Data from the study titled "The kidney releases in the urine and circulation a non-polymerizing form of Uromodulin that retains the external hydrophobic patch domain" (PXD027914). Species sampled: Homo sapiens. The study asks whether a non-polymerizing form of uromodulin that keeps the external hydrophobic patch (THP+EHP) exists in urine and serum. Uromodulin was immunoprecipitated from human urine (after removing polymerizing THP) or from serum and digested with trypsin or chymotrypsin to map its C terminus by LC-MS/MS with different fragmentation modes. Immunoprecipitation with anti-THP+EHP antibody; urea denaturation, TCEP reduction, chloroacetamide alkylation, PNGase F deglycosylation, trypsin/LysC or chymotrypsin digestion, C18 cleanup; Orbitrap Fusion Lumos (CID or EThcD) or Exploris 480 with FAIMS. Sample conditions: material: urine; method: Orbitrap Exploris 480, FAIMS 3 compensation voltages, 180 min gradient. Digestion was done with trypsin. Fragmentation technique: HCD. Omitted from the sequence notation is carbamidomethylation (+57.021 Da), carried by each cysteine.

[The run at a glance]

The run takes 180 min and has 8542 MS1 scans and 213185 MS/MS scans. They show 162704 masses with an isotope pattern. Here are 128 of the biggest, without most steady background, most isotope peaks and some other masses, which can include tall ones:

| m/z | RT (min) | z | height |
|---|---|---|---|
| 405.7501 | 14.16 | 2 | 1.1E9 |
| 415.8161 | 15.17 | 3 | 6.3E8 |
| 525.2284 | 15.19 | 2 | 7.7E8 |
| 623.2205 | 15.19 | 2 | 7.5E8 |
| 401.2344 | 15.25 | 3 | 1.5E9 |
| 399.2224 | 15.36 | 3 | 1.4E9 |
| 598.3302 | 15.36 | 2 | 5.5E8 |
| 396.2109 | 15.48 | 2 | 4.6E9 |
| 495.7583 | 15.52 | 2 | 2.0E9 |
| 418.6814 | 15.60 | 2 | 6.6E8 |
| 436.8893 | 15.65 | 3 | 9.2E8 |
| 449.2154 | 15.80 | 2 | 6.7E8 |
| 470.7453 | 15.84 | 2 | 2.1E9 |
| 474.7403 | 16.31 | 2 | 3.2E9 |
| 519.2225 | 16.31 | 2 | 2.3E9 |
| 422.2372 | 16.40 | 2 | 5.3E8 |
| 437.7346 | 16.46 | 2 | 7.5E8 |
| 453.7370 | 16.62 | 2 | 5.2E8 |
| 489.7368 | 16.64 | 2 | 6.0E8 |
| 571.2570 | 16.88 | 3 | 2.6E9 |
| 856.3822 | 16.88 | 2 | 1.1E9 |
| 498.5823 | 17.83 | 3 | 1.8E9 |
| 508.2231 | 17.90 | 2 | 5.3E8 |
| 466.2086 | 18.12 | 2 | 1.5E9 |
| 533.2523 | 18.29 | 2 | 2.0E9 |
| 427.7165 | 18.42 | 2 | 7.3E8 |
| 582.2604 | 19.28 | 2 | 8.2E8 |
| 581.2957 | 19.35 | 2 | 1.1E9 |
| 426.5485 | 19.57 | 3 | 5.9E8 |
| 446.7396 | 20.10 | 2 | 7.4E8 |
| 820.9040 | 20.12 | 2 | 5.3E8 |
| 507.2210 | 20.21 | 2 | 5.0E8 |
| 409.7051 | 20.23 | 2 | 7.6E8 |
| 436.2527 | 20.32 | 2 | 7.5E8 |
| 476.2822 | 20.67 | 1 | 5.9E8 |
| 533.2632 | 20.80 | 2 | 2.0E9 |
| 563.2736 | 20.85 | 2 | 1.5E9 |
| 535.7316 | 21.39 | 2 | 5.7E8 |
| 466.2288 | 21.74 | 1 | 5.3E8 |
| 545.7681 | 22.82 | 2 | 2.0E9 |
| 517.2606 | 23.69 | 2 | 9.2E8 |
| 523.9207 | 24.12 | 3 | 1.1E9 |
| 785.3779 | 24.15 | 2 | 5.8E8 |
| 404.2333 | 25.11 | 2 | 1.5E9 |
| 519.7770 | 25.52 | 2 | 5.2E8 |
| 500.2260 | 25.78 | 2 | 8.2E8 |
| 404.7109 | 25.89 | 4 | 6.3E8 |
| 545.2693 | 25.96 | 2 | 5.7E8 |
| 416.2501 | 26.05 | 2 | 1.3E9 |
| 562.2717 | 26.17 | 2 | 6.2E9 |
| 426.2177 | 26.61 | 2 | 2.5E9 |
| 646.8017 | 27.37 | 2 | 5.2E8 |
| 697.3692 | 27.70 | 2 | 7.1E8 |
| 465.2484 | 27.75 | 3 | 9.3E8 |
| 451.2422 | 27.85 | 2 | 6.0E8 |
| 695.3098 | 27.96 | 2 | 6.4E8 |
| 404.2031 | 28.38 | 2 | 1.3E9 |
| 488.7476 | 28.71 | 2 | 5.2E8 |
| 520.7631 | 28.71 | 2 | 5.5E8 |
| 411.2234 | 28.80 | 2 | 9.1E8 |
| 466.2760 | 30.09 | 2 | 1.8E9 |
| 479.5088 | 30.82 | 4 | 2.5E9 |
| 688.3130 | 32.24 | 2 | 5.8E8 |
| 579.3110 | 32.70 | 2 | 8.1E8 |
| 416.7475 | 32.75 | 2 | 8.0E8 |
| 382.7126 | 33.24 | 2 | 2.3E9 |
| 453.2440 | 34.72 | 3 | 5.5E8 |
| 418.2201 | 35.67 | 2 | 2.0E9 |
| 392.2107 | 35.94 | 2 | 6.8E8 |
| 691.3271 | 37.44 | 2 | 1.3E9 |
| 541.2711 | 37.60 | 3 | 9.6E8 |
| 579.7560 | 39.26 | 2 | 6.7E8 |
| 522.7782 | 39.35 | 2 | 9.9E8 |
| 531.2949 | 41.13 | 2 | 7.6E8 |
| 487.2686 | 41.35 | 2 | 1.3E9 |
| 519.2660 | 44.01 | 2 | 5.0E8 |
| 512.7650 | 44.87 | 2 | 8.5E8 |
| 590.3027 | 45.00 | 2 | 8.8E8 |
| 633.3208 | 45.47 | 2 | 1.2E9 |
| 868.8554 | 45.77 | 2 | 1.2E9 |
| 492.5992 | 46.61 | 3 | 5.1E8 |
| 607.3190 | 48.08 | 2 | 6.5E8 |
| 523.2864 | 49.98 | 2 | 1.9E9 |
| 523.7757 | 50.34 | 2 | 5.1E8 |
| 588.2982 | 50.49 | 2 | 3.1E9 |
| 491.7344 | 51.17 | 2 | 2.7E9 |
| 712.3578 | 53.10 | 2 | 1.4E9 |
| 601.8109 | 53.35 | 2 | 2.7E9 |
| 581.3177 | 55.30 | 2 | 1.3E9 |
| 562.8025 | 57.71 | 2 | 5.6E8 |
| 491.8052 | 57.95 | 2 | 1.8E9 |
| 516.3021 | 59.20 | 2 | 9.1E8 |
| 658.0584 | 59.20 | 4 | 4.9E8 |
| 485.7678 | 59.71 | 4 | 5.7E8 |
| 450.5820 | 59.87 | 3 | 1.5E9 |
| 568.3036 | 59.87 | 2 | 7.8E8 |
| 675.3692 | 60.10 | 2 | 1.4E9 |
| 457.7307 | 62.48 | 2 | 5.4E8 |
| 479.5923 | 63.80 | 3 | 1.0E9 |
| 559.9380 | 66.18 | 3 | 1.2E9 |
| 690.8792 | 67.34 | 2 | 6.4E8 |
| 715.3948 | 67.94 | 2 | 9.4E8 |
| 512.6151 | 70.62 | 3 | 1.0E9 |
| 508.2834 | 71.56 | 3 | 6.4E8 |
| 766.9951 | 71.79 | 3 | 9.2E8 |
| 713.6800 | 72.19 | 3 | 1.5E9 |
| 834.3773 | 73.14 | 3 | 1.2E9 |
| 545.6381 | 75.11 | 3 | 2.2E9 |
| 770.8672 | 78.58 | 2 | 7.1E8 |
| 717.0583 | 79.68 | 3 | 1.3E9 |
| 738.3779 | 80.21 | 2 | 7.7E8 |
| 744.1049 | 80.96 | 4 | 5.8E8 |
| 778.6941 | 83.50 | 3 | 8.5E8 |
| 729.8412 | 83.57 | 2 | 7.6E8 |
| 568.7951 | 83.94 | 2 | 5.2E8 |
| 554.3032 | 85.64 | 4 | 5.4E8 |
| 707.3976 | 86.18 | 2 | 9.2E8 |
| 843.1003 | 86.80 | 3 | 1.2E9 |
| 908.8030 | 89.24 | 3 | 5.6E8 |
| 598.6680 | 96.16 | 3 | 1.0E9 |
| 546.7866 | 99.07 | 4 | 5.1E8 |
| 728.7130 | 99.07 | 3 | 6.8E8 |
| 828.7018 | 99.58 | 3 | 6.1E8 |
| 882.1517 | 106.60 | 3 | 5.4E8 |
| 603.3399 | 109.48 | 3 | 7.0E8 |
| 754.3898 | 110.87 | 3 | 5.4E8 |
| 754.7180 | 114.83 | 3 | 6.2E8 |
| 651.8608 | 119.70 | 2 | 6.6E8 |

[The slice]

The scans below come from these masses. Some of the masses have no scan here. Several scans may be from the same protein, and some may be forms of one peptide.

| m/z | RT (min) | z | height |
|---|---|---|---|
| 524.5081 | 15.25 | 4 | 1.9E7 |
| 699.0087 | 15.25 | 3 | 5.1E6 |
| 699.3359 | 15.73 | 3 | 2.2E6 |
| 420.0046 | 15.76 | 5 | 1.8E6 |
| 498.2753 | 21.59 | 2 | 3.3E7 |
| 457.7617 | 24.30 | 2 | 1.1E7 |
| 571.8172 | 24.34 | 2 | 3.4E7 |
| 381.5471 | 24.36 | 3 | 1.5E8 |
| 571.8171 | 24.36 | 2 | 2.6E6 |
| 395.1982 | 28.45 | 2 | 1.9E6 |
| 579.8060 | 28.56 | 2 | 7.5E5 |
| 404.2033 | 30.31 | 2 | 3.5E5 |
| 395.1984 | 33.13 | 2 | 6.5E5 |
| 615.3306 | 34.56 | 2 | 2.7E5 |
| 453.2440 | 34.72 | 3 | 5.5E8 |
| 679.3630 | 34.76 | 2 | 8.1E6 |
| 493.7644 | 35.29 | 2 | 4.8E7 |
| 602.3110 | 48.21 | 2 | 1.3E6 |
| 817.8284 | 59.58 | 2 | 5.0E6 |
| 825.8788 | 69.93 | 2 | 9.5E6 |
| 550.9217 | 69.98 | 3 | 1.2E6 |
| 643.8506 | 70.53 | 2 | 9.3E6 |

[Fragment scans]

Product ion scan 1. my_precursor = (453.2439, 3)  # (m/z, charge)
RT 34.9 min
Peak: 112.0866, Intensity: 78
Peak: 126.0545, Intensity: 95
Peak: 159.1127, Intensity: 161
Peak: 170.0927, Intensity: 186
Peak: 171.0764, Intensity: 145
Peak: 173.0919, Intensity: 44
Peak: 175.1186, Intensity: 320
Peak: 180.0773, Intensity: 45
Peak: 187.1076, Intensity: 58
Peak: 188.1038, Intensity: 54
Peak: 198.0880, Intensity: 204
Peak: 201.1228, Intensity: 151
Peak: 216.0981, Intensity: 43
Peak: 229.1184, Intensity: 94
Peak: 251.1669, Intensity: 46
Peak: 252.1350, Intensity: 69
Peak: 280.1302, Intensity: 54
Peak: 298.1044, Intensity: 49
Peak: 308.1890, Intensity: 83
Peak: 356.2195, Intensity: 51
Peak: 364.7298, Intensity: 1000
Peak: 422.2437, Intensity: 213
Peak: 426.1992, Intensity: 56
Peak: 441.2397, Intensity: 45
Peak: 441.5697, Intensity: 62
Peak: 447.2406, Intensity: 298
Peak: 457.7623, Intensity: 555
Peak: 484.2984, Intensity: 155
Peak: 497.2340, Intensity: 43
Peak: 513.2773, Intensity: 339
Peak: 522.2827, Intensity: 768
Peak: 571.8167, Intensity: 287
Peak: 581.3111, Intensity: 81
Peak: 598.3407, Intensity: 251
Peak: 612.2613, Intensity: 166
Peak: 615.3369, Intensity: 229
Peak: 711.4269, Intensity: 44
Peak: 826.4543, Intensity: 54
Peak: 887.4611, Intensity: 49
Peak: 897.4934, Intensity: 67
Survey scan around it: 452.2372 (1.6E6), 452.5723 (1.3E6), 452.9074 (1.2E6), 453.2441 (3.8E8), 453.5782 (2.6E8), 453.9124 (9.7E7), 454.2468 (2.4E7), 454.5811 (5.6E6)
Annotation:
ion	m/z
y1 +R	175.1186
y4^2 +GLR	251.1669
y5^2 +N	308.1890
y6^2 +I	364.7298
y7^2 +D	422.2437
y8^2 +A	457.7623
y9^2 +E	522.2827
y10^2 +V	571.8167
y11^2 +S	615.3369
b2 +QS	216.0981
y4-NH3	484.2984
y5-NH3	598.3407
y6-NH3	711.4269
y6-NH3^2	356.2195
y7-NH3	826.4543
y8-NH3	897.4934
y9-H2O^2	513.2773
b2-H2O	198.0880
b4-H2O	426.1992
b5-H2O	497.2340
b6-H2O	612.2613
a2	188.1038
precursor-H2O^3	447.2406
SV-CO internal	159.1127
SV internal	187.1076
VE-CO internal	201.1228
VE internal	229.1184
immonium R-NH3	112.0866
Match: QSVEADINGLRR
Chance of being right: 99%
Competing matches: none found

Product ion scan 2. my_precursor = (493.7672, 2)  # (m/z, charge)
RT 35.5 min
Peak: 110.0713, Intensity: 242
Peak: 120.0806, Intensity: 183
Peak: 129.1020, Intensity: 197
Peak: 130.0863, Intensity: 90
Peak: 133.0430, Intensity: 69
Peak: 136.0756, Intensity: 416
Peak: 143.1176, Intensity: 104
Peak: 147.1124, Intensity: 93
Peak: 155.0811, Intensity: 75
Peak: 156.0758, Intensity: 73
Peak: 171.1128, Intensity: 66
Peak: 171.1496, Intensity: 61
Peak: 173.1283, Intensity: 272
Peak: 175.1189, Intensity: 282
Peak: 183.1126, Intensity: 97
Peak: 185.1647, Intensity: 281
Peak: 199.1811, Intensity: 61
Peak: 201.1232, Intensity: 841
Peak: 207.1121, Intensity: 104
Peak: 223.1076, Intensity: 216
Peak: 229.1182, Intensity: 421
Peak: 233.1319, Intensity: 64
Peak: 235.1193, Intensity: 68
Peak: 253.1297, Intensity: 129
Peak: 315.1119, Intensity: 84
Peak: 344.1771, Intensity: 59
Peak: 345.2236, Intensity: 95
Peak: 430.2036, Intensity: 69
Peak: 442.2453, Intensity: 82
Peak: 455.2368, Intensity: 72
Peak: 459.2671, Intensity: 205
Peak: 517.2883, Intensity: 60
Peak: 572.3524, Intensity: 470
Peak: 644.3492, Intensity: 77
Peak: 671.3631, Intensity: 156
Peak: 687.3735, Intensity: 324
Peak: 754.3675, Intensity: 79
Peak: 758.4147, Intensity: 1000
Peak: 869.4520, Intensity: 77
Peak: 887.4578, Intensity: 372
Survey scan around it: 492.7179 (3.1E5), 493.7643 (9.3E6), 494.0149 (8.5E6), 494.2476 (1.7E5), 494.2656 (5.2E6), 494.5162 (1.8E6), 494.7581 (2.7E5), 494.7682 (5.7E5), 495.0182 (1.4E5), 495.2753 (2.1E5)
Annotation:
ion	m/z
y1 +R	175.1189
y3 +GL	345.2236
y4 +N	459.2671
y5 +I	572.3524
y6 +D	687.3735
y7 +A	758.4147
y8 +E	887.4578
b2 +VE	229.1182
y4-NH3	442.2453
y8-H2O	869.4520
a2	201.1232
GL-CO internal	143.1176
GL internal	171.1128
Match: VEADINGLR
Chance of being right: 85%
Competing matches: VEADLNGLR 15%

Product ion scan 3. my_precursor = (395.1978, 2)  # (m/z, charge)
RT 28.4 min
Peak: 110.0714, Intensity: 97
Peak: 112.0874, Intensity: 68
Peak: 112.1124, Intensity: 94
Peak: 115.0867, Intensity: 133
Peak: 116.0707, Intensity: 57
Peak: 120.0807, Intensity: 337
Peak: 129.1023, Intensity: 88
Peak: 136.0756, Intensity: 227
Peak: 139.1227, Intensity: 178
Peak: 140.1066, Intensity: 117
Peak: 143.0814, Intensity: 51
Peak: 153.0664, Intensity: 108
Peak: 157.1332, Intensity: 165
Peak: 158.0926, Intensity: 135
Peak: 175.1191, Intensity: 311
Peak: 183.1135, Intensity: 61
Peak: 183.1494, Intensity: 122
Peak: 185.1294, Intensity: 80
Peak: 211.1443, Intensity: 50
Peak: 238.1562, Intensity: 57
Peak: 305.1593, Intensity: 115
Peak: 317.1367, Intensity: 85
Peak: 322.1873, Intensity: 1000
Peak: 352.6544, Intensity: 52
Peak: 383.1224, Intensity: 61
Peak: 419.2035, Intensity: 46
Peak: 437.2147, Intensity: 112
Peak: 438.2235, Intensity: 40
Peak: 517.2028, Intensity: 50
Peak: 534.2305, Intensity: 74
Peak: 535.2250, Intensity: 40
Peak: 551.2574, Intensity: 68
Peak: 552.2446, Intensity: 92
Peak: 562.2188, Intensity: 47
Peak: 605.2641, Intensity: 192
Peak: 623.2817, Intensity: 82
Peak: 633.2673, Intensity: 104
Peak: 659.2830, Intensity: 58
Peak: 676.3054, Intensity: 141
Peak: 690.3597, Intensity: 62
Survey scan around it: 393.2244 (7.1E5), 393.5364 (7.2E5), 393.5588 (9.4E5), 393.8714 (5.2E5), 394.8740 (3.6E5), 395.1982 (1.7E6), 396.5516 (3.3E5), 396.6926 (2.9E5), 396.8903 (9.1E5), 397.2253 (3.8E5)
Annotation:
ion	m/z
y1 +R	175.1191
y2 +F	322.1873
y3 +D	437.2147
y4 +D(-18.01)	534.2305
y5 +A	605.2641
y6 +A	676.3054
b2 +LA	185.1294
y1-NH3	158.0926
y2-NH3	305.1593
y3-H2O	419.2035
y4-NH3	517.2028
y6-NH3	659.2830
b3-H2O	238.1562
a2	157.1332
AA-CO internal	115.0867
AA internal	143.0814
immonium R-NH3	112.0874
immonium F	120.0807
Match: LAAD(-18.01)DFR
Chance of being right: 55%
Competing matches: LAADD(-18.01)FR 30%

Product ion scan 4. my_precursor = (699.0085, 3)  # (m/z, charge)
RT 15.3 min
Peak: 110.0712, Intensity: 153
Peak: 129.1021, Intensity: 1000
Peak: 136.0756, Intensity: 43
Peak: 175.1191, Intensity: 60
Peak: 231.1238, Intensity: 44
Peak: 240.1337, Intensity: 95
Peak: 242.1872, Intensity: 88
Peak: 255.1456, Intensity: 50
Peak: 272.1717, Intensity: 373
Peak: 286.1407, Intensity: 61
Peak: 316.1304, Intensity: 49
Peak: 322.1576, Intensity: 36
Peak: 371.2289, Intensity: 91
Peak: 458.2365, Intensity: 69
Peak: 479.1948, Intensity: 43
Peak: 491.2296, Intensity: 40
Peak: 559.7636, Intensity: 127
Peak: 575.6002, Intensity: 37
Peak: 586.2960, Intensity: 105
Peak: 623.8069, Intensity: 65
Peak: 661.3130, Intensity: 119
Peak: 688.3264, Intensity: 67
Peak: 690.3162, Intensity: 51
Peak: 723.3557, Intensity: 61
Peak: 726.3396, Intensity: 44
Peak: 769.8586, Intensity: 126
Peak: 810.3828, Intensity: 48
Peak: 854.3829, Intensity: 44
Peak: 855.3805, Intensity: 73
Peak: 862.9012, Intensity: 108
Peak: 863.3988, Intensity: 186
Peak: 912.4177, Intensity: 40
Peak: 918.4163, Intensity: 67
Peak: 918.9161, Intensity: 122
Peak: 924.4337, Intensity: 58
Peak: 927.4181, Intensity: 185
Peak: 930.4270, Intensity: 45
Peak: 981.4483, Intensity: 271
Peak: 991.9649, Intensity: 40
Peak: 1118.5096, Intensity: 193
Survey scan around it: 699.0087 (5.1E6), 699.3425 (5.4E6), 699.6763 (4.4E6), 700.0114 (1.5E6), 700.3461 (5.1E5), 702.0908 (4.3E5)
Annotation:
ion	m/z
y1 +R	175.1191
y2 +P	272.1717
y4 +GE	458.2365
y5 +Q	586.2960
y6 +H	723.3557
y7 +S	810.3828
y8 +N	924.4337
y9 +G	981.4483
y9^2	491.2296
y10 +H	1118.5096
y10^2	559.7636
y11^2 +K	623.8069
y12^2 +E	688.3264
y13^2 +Y	769.8586
y14^2 +W	862.9012
y14^3	575.6002
y15^2 +E	927.4181
y16^3 +K	661.3130
b2 +IK	242.1872
b3 +E	371.2289
b15^2	912.4177
y2-NH3	255.1456
y14-NH3^2	854.3829
y15-H2O^2	918.4163
y15-NH3^2	918.9161
EW internal	316.1304
EWY internal	479.1948
immonium H	110.0712
immonium Y	136.0756
y14^2 isotope	863.3988
Match: IKEWYEKHGNSHQGEPR
Chance of being right: 99%
Competing matches: none found

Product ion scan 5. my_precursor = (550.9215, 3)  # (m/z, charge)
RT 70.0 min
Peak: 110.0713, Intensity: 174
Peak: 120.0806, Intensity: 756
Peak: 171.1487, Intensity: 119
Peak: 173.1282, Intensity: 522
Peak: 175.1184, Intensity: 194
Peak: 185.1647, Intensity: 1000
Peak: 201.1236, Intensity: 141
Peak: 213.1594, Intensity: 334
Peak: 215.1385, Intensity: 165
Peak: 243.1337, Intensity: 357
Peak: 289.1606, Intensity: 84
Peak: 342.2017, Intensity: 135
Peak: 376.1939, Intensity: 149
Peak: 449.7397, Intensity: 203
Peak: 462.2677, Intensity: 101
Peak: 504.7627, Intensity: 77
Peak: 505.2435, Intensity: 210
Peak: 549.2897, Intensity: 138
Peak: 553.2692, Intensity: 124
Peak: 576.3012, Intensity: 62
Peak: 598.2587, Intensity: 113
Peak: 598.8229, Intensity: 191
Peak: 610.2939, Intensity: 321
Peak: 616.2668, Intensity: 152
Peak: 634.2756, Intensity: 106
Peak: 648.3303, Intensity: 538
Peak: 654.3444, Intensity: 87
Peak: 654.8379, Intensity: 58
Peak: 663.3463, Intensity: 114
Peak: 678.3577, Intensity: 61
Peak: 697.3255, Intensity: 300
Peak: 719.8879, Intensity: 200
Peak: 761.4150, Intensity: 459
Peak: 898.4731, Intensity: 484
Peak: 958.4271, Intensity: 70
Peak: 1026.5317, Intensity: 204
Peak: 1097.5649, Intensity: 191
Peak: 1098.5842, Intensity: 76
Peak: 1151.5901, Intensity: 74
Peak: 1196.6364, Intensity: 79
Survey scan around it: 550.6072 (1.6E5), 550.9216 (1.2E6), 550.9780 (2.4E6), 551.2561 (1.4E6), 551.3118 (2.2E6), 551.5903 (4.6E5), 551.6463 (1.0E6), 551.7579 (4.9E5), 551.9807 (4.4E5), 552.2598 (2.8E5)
Annotation:
ion	m/z
y1 +R	175.1184
y5	553.2692
y6 +G	610.2939
y7 +S	697.3255
y10 +GGF	958.4271
b2 +SL	201.1236
a2	173.1282
immonium F	120.0806
Match: SLGGGFSSGGFSGGSFSR
Chance of being right: 90%
Competing matches: none found

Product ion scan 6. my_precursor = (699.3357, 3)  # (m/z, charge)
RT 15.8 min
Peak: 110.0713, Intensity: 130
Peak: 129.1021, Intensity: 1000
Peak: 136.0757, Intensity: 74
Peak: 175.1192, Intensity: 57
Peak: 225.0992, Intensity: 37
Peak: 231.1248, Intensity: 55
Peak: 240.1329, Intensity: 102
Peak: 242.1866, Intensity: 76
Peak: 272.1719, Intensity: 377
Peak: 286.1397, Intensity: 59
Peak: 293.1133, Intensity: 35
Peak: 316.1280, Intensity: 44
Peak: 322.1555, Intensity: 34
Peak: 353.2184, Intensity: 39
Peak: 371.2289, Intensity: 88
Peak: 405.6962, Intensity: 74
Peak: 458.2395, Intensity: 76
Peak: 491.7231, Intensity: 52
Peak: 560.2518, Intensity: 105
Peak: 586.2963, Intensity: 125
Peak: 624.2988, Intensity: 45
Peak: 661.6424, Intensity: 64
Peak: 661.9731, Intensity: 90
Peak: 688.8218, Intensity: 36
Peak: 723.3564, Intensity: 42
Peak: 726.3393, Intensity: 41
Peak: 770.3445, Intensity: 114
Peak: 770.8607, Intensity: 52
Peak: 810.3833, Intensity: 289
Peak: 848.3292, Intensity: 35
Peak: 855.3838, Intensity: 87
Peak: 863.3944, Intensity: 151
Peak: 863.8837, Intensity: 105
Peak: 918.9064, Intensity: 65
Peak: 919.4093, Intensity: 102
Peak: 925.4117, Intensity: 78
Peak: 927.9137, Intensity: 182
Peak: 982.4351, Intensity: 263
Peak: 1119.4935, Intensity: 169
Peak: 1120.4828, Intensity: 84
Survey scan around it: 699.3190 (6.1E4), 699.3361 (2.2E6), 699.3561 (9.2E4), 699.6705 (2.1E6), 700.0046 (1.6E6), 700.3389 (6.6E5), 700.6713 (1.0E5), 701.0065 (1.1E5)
Relative to scan 4, this peptide measures about 0.98 Da heavier. Recurring here: scan 4's b2, b3, y1, y2, y4, y5, y6 and y7. Moved by the same mass, divided by the ion's charge: scan 4's y8 to 925.4117, y9 to 982.4351, y9^2 to 491.7231, y10 to 1119.4935, y10^2 to 560.2518.
Annotation:
ion	m/z
y1 +R	175.1192
y2 +P	272.1719
y4 +GE	458.2395
y5 +Q	586.2963
y6 +H	723.3564
y7 +S	810.3833
y7^2	405.6962
y8 +N(+0.98)	925.4117
y9 +G	982.4351
y9^2	491.7231
y10 +H	1119.4935
y10^2	560.2518
y11^2 +K	624.2988
y12^2 +E	688.8218
y13^2 +Y	770.3445
y14^2 +W	863.3944
y15^2 +E	927.9137
y16^3 +K	661.6424
b2 +IK	242.1866
b3 +E	371.2289
y15-H2O^2	918.9064
y15-NH3^2	919.4093
b3-H2O	353.2184
SH internal	225.0992
YE internal	293.1133
EW internal	316.1280
immonium H	110.0713
immonium Y	136.0757
y16^3 isotope	661.9731
Match: IKEWYEKHGN(+0.98)SHQGEPR
Chance of being right: 99%
Competing matches: none found

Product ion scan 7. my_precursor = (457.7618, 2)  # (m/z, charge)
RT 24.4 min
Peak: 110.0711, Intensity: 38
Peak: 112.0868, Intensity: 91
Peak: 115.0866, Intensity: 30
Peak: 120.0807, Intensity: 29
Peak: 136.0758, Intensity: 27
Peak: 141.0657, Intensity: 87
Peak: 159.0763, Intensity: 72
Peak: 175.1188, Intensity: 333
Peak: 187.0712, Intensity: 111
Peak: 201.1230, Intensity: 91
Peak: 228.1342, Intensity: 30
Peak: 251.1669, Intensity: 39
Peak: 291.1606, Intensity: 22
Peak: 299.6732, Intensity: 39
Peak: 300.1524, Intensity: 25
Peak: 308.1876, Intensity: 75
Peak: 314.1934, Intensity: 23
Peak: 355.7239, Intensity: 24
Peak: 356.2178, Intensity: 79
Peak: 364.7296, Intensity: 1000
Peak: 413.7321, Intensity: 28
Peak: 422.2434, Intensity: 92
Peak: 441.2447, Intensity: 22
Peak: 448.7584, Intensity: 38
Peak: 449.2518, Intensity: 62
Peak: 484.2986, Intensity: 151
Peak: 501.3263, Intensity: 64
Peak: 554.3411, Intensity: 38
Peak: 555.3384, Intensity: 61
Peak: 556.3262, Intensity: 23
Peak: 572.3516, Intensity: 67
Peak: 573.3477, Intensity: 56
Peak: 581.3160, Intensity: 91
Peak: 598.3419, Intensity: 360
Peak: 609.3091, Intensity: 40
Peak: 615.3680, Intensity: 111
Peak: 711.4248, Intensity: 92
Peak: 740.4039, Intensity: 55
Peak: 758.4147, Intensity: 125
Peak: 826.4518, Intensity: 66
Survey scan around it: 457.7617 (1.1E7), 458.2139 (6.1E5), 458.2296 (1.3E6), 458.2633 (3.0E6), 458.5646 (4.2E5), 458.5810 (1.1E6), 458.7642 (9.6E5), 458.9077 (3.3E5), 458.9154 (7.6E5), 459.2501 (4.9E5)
Against scan 1, this peptide measures about 443.20 Da lighter. The peaks in common include that scan's y1, y4^2, y5^2, y6^2 and y7^2.
Annotation:
ion	m/z
y1 +R	175.1188
y4 +GLR	501.3263
y4^2	251.1669
y5 +N	615.3680
y5^2	308.1876
y6^2 +I	364.7296
y7^2 +D	422.2434
b2 +AD	187.0712
b3 +I	300.1524
b7	740.4039
y2-NH3	314.1934
y4-NH3	484.2986
y5-NH3	598.3419
y5-NH3^2	299.6732
y6-NH3	711.4248
y6-NH3^2	356.2178
y7-NH3	826.4518
y7-NH3^2	413.7321
a2	159.0763
precursor-H2O^2	448.7584
precursor-NH3^2	449.2518
IN internal	228.1342
immonium R-NH3	112.0868
Match: ADINGLRR
Chance of being right: 85%
Competing matches: ADLNGLRR 15%

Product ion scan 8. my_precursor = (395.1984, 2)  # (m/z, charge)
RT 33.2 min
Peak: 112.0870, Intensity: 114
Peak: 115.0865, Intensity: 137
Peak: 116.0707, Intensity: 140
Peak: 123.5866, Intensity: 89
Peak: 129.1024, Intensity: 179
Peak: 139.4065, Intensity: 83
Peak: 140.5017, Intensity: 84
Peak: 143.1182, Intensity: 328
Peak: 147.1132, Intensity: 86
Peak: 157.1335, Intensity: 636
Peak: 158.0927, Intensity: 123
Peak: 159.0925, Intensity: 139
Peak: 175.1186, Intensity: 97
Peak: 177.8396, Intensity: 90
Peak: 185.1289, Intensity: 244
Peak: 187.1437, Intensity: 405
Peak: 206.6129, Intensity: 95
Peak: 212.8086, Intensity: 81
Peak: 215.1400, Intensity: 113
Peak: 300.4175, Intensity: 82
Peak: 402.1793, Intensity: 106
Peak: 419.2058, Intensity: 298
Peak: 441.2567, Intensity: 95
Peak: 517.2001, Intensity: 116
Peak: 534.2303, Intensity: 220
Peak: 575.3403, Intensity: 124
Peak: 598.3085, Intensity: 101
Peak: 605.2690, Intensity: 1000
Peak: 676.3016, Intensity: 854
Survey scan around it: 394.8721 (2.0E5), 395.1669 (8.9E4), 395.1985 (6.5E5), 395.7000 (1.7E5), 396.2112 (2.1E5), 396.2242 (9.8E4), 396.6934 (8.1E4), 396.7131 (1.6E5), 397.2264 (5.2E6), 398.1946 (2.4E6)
Annotation:
ion	m/z
y1 +R	175.1186
y3 +D(-18.01)F	419.2058
y4 +D	534.2303
y5 +A	605.2690
y6 +A	676.3016
b2 +LA	185.1289
y1-NH3	158.0927
y3-NH3	402.1793
y4-NH3	517.2001
a2	157.1335
immonium R-NH3	112.0870
Match: LAADD(-18.01)FR
Chance of being right: 85%
Competing matches: none found

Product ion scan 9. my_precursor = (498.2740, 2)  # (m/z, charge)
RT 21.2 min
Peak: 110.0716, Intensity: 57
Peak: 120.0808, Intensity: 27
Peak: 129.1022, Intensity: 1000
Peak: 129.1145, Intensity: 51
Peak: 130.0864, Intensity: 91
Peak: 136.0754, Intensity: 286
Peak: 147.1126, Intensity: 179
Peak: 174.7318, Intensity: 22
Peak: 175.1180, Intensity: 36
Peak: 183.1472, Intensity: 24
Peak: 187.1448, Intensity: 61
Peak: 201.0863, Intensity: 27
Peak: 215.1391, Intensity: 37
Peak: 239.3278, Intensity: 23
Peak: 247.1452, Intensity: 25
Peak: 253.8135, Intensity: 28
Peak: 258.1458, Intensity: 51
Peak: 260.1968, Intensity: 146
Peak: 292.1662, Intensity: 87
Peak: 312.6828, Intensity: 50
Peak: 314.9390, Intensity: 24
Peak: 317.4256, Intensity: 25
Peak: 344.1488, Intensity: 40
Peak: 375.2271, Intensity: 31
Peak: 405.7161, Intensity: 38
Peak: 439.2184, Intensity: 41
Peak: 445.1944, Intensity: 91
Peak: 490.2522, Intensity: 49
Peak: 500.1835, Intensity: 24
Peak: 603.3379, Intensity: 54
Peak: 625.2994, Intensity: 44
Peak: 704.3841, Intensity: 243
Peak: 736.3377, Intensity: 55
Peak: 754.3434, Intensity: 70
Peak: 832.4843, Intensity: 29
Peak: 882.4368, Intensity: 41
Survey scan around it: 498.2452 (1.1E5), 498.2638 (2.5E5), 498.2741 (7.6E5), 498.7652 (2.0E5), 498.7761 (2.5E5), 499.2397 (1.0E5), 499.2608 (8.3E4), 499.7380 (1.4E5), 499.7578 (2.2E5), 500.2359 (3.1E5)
Annotation:
ion	m/z
y1 +K	147.1126
y2 +L	260.1968
y3 +D	375.2271
y4 +D	490.2522
y5 +I	603.3379
y6 +T	704.3841
y7 +K	832.4843
b2 +YK	292.1662
y1-H2O	129.1022
y1-NH3	130.0864
IDD internal	344.1488
TIDD internal	445.1944
immonium Y	136.0754
Match: YKTIDDLK
Chance of being right: 99%
Competing matches: none found

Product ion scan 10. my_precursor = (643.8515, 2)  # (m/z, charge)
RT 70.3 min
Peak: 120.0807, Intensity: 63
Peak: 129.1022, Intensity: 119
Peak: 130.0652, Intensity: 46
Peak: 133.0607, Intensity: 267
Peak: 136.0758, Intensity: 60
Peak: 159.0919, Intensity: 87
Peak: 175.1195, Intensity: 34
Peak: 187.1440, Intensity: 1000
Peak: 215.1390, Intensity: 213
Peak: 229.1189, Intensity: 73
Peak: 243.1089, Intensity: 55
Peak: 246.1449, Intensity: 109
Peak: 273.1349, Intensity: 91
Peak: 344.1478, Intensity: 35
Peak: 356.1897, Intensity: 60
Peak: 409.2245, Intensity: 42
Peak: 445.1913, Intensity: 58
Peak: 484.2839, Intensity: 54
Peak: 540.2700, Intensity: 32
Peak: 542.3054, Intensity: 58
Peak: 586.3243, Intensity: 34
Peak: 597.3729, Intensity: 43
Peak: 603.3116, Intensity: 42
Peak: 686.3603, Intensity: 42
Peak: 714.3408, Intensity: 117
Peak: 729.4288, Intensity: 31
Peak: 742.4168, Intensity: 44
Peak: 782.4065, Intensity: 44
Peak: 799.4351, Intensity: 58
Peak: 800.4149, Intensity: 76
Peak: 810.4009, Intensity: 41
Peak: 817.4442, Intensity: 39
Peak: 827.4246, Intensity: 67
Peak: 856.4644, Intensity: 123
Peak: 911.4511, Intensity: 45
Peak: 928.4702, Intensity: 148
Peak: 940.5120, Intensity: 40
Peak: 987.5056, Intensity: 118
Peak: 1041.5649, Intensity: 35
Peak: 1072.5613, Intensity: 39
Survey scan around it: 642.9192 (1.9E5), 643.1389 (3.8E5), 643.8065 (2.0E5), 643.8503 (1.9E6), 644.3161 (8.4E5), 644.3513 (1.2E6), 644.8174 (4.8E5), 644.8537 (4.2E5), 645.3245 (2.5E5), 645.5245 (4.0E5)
Annotation:
ion	m/z
y1 +N	133.0607
y2 +L	246.1449
y6	729.4288
y9 +DDL	1072.5613
b2 +TI	215.1390
b4 +DD	445.1913
b7 +LKN	800.4149
b8 +Q	928.4702
b9 +I	1041.5649
y2-NH3	229.1189
y8-NH3	940.5120
b5-H2O	540.2700
b7-H2O	782.4065
b8-NH3	911.4511
a2	187.1440
NQ internal	243.1089
IDD internal	344.1478
NQI internal	356.1897
LKNQ internal	484.2839
Match: TIDDLKNQILN
Chance of being right: 99%
Competing matches: none found

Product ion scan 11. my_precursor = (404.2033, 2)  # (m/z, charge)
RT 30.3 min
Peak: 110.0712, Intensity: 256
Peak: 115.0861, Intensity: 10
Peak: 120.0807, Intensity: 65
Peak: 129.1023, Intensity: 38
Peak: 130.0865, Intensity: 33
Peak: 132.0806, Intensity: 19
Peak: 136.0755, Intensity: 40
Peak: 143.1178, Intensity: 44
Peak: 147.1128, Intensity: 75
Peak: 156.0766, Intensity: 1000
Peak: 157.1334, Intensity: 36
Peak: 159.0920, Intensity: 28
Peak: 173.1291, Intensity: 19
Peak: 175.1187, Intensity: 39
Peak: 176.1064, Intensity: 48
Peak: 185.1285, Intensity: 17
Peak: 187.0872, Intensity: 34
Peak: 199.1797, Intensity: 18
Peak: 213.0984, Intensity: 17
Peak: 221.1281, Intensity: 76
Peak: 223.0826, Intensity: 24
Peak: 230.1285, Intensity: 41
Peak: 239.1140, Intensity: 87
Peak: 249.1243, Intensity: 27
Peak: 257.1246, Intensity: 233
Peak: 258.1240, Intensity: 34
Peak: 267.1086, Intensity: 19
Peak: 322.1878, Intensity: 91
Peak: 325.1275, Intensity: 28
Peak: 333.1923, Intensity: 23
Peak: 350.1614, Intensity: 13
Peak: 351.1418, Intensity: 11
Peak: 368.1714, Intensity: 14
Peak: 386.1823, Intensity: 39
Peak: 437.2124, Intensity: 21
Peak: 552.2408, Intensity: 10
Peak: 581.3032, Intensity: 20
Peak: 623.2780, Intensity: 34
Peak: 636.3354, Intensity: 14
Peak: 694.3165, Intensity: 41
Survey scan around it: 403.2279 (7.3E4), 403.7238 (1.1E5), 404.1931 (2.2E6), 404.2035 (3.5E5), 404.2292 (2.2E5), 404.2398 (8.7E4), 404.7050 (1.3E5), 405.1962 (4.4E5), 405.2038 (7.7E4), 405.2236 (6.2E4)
Relative to scan 8, the neutral mass is about 18.01 Da heavier. Shared peaks include scan 8's b2 and y1. Moved by the same mass: that scan's y3 to 437.2124, y4 to 552.2408, y5 to 623.2780, y6 to 694.3165.
Annotation:
ion	m/z
y1 +R	175.1187
y2 +F	322.1878
y3 +D	437.2124
y4 +D	552.2408
y5 +A	623.2780
y6 +A	694.3165
b2 +LA	185.1285
a2	157.1334
immonium F	120.0807
Match: LAADDFR
Chance of being right: 90%
Competing matches: none found

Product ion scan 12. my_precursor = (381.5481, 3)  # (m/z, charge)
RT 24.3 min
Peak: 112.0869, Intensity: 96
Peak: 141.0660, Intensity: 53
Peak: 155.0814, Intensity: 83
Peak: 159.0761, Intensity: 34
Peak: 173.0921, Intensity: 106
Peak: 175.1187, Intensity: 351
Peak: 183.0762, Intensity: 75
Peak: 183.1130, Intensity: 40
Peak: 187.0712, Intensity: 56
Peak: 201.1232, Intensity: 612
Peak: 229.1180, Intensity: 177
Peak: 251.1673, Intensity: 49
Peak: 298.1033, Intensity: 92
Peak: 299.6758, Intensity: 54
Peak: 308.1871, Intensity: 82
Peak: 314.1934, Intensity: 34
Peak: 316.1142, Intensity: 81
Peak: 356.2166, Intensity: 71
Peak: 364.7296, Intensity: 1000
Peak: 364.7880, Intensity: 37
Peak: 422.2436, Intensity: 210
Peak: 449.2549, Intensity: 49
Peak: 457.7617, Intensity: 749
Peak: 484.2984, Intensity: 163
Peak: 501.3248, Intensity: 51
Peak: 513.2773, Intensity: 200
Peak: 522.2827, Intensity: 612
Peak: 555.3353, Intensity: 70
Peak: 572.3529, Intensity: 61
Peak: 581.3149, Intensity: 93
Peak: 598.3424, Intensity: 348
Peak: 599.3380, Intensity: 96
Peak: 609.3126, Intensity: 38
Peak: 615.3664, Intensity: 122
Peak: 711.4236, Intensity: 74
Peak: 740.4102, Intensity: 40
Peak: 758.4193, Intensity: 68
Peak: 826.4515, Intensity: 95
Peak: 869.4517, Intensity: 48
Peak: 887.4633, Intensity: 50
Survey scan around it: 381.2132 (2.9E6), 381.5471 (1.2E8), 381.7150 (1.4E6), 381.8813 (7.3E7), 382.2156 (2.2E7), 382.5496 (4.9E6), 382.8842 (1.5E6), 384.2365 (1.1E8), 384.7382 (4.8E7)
Against scan 2, the neutral mass is about 156.10 Da heavier. Shared peaks include scan 2's b2 and y1. Shifted by that mass: scan 2's y3 to 501.3248 (y4 here), y4 to 615.3664 (y5 here).
Annotation:
ion	m/z
y1 +R	175.1187
y4 +GLR	501.3248
y4^2	251.1673
y5 +N	615.3664
y5^2	308.1871
y6^2 +I	364.7296
y7^2 +D	422.2436
y8^2 +A	457.7617
y9^2 +E	522.2827
b2 +VE	229.1180
y2-NH3	314.1934
y4-NH3	484.2984
y5-NH3	598.3424
y5-NH3^2	299.6758
y6-NH3	711.4236
y6-NH3^2	356.2166
y7-NH3	826.4515
y9-H2O^2	513.2773
a2	201.1232
AD-CO internal	159.0761
AD internal	187.0712
EAD-H2O internal	298.1033
EAD internal	316.1142
immonium R-NH3	112.0869
Match: VEADINGLRR
Chance of being right: 85%
Competing matches: VEADLNGLRR 15%

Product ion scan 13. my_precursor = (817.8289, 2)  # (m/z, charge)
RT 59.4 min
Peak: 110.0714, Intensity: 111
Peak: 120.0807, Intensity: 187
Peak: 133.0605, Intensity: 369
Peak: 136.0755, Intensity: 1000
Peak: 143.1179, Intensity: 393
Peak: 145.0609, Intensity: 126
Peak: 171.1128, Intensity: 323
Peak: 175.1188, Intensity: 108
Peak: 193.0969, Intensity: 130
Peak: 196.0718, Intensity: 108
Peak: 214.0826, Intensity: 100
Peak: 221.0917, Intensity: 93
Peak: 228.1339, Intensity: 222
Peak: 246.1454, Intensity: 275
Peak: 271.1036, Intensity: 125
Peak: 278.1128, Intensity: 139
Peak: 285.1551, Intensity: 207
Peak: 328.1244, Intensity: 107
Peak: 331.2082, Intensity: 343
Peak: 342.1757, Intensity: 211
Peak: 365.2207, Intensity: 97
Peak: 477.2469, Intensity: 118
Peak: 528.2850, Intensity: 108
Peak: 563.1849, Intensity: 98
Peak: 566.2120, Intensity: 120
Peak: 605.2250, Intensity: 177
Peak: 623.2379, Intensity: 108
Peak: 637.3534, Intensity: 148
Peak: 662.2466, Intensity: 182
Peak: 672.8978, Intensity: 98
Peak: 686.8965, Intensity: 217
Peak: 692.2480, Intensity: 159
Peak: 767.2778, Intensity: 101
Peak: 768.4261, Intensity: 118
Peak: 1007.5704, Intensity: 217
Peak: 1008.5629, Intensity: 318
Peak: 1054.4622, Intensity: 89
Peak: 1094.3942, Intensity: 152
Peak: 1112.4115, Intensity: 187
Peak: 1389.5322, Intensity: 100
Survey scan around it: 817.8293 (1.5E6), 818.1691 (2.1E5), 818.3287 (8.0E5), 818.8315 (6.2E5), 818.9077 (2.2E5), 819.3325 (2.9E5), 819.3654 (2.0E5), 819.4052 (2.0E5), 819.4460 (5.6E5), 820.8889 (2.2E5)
Annotation:
ion	m/z
y2 +GG	133.0605
y3 +L	246.1454
b2 +GS	145.0609
b7	563.1849
b9 +FG	767.2778
b14	1112.4115
b17 +YGG	1389.5322
y3-H2O	228.1339
y4-H2O	285.1551
y13-H2O	1054.4622
b3-H2O	214.0826
b4-H2O	271.1036
b5-H2O	328.1244
b8-H2O	692.2480
b14-H2O	1094.3942
GL-CO internal	143.1179
GL internal	171.1128
GY-CO internal	193.0969
GY internal	221.0917
GGY internal	278.1128
immonium F	120.0807
immonium Y	136.0755
Match: GSSGGGCFGGSSGGYGGLGG
Chance of being right: 90%
Competing matches: none found

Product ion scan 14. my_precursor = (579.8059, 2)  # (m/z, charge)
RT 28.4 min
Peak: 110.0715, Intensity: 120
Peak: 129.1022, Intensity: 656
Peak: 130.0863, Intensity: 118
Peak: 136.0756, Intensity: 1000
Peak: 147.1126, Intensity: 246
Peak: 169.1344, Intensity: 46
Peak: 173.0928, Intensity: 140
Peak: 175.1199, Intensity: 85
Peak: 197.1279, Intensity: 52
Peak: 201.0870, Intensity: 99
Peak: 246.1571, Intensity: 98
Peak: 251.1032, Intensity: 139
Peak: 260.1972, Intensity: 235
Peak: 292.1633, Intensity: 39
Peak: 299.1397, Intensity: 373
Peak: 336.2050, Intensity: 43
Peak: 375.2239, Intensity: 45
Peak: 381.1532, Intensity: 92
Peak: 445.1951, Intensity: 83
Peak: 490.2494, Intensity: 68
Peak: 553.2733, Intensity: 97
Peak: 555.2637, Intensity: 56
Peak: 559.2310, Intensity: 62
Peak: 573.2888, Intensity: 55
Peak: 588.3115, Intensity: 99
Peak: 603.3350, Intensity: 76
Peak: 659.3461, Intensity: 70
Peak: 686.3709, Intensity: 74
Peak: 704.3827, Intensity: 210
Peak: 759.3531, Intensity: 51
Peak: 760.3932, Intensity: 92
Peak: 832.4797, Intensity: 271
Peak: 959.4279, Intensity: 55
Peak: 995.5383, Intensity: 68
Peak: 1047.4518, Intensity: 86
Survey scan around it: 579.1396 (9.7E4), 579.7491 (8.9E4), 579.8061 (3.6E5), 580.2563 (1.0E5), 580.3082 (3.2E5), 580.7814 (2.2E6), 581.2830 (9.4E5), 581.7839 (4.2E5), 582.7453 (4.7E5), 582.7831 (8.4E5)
Against scan 9, the neutral mass is about 163.06 Da heavier. Recurring here: scan 9's y1, y2, y3, y4, y5, y6 and y7.
Annotation:
ion	m/z
y1 +K	147.1126
y2 +L	260.1972
y3 +D	375.2239
y4 +D	490.2494
y5 +I	603.3350
y6 +T	704.3827
y7 +K	832.4797
y8 +Y	995.5383
y1-H2O	129.1022
y1-NH3	130.0863
y6-H2O	686.3709
a2	299.1397
YK internal	292.1633
TIDD internal	445.1951
immonium Y	136.0756
Match: YYKTIDDLK
Chance of being right: 99%
Competing matches: none found

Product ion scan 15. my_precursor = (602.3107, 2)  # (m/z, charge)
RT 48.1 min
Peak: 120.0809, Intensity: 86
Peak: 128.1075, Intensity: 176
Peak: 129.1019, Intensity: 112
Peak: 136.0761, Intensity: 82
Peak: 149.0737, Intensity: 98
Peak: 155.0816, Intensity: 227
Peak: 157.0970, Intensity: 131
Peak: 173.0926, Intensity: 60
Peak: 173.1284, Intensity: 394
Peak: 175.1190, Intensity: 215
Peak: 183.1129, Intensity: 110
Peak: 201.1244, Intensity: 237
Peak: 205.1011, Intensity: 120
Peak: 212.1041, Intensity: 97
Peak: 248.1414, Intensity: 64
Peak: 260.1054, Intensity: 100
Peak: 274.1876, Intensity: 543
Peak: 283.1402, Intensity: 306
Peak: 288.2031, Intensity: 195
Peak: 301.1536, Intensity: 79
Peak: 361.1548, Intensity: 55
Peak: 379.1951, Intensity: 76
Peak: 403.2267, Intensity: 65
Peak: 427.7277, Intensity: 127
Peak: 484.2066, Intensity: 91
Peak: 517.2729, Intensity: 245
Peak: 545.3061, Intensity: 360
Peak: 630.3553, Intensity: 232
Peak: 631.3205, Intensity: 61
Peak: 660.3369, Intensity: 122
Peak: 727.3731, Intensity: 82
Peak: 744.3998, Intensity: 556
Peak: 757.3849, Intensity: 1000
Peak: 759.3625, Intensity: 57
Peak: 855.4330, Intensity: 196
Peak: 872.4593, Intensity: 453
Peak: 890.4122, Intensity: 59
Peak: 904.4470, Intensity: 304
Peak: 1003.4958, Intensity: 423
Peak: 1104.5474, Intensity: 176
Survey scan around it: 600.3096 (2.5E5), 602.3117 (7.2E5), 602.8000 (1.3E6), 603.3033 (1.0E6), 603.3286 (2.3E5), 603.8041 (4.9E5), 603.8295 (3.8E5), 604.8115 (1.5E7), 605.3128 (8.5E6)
Annotation:
ion	m/z
y2 +RL	288.2031
y3 +D	403.2267
y4 +N	517.2729
y5 +L	630.3553
y6 +N	744.3998
y7 +Q	872.4593
y8 +M	1003.4958
y9 +T	1104.5474
b2 +VT	201.1244
y6-NH3	727.3731
y7-NH3	855.4330
y7-H2O^2	427.7277
b2-H2O	183.1129
a2	173.1284
MQ internal	260.1054
TMQ internal	361.1548
Match: VTMQNLNDRL
Chance of being right: 99%
Competing matches: none found

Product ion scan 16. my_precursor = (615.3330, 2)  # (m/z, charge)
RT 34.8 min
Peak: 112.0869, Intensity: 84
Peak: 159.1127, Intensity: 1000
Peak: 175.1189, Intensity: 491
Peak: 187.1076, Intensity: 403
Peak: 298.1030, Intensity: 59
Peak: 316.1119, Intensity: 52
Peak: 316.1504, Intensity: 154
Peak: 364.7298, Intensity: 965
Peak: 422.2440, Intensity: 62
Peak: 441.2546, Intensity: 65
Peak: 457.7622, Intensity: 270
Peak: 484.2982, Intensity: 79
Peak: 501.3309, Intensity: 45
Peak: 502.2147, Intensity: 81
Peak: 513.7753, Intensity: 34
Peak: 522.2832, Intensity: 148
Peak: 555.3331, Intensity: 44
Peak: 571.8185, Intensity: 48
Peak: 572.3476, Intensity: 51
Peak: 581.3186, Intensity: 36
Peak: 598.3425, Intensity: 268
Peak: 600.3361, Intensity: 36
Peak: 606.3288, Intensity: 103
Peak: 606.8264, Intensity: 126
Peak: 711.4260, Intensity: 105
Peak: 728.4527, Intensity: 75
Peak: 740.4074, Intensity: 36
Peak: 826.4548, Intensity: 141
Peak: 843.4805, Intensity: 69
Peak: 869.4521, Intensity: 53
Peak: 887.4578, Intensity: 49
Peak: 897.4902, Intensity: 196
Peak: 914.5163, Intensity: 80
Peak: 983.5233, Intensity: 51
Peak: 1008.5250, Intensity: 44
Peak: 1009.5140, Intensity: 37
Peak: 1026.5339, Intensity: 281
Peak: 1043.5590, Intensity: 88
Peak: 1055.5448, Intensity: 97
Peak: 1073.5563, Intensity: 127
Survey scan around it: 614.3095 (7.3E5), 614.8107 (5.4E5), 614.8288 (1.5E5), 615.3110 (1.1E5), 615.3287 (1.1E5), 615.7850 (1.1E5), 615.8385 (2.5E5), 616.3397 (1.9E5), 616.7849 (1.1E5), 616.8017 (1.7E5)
Against scan 12, this peptide measures about 87.03 Da heavier. The peaks in common include scan 12's y1, y4, y6^2, y7^2, y8^2 and y9^2. Moved by the same mass: that scan's b2 to 316.1504 (b3 here).
Annotation:
ion	m/z
y1 +R	175.1189
y4 +GLR	501.3309
y6 +IN	728.4527
y6^2	364.7298
y7 +D	843.4805
y7^2	422.2440
y8 +A	914.5163
y8^2	457.7622
y9 +E	1043.5590
y9^2	522.2832
y10^2 +V	571.8185
b2 +SV	187.1076
b3 +E	316.1504
b5 +AD	502.2147
b10	1055.5448
y4-NH3	484.2982
y5-NH3	598.3425
y6-NH3	711.4260
y7-NH3	826.4548
y8-NH3	897.4902
y9-NH3	1026.5339
y9-NH3^2	513.7753
a2	159.1127
precursor-H2O^2	606.3288
precursor-NH3^2	606.8264
EAD-H2O internal	298.1030
EAD internal	316.1119
NGLR internal	441.2546
immonium R-NH3	112.0869
Match: SVEADINGLRR
Chance of being right: 99%
Competing matches: none found

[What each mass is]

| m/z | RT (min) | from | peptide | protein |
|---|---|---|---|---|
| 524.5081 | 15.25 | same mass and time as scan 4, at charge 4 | IKEWYEKHGNSHQGEPR | KRT10 (or a close relative), a contaminant |
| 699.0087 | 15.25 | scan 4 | IKEWYEKHGNSHQGEPR | KRT10 (or a close relative), a contaminant |
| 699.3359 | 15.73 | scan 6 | IKEWYEKHGN(+0.98)SHQGEPR | KRT10 (or a close relative), a contaminant |
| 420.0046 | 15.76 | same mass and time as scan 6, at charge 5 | IKEWYEKHGN(+0.98)SHQGEPR | KRT10 (or a close relative), a contaminant |
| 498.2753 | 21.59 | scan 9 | YKTIDDLK | KRT10 (or a close relative), a contaminant |
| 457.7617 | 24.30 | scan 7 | ADINGLRR | KRT10 (or a close relative), a contaminant |
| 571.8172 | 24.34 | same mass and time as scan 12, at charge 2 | VEADINGLRR | KRT10 (or a close relative), a contaminant |
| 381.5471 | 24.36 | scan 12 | VEADINGLRR | KRT10 (or a close relative), a contaminant |
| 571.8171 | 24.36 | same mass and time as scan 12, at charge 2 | VEADINGLRR | KRT10 (or a close relative), a contaminant |
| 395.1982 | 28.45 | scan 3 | LAAD(-18.01)DFR (site uncertain) | KRT10 (or a close relative), a contaminant |
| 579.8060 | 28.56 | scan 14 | YYKTIDDLK | KRT10 (or a close relative), a contaminant |
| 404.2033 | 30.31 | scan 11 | LAADDFR | KRT10 (or a close relative), a contaminant |
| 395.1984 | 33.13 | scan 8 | LAADD(-18.01)FR | KRT10 (or a close relative), a contaminant |
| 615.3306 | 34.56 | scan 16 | SVEADINGLRR | KRT10 (or a close relative), a contaminant |
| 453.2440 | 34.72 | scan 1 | QSVEADINGLRR | KRT10 (or a close relative), a contaminant |
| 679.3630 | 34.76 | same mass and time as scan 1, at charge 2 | QSVEADINGLRR | KRT10 (or a close relative), a contaminant |
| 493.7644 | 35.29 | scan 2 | VEADINGLR | KRT10 (or a close relative), a contaminant |
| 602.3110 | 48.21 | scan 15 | VTMQNLNDRL | KRT10 (or a close relative), a contaminant |
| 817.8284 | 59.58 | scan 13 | GSSGGGCFGGSSGGYGGLGG | KRT10 (or a close relative), a contaminant |
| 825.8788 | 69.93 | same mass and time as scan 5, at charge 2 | SLGGGFSSGGFSGGSFSR | KRT10 (or a close relative), a contaminant |
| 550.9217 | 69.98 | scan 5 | SLGGGFSSGGFSGGSFSR | KRT10 (or a close relative), a contaminant |
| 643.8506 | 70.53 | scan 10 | TIDDLKNQILN | KRT10 (or a close relative), a contaminant |

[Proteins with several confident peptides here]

- Scans 1, 2, 3, 4, 5, 6, 7, 8, 9, 10, 11, 12, 13, 14, 15 and 16: 13 peptides of Keratin, type I cytoskeletal 10 (KRT10, P13645), a common contaminant. These scans cover residues 42-79, 148-157, 178-194, 199-212, 229-235 and 246-257 of its 584 residues. 7 of the peptides could also come from a close relative.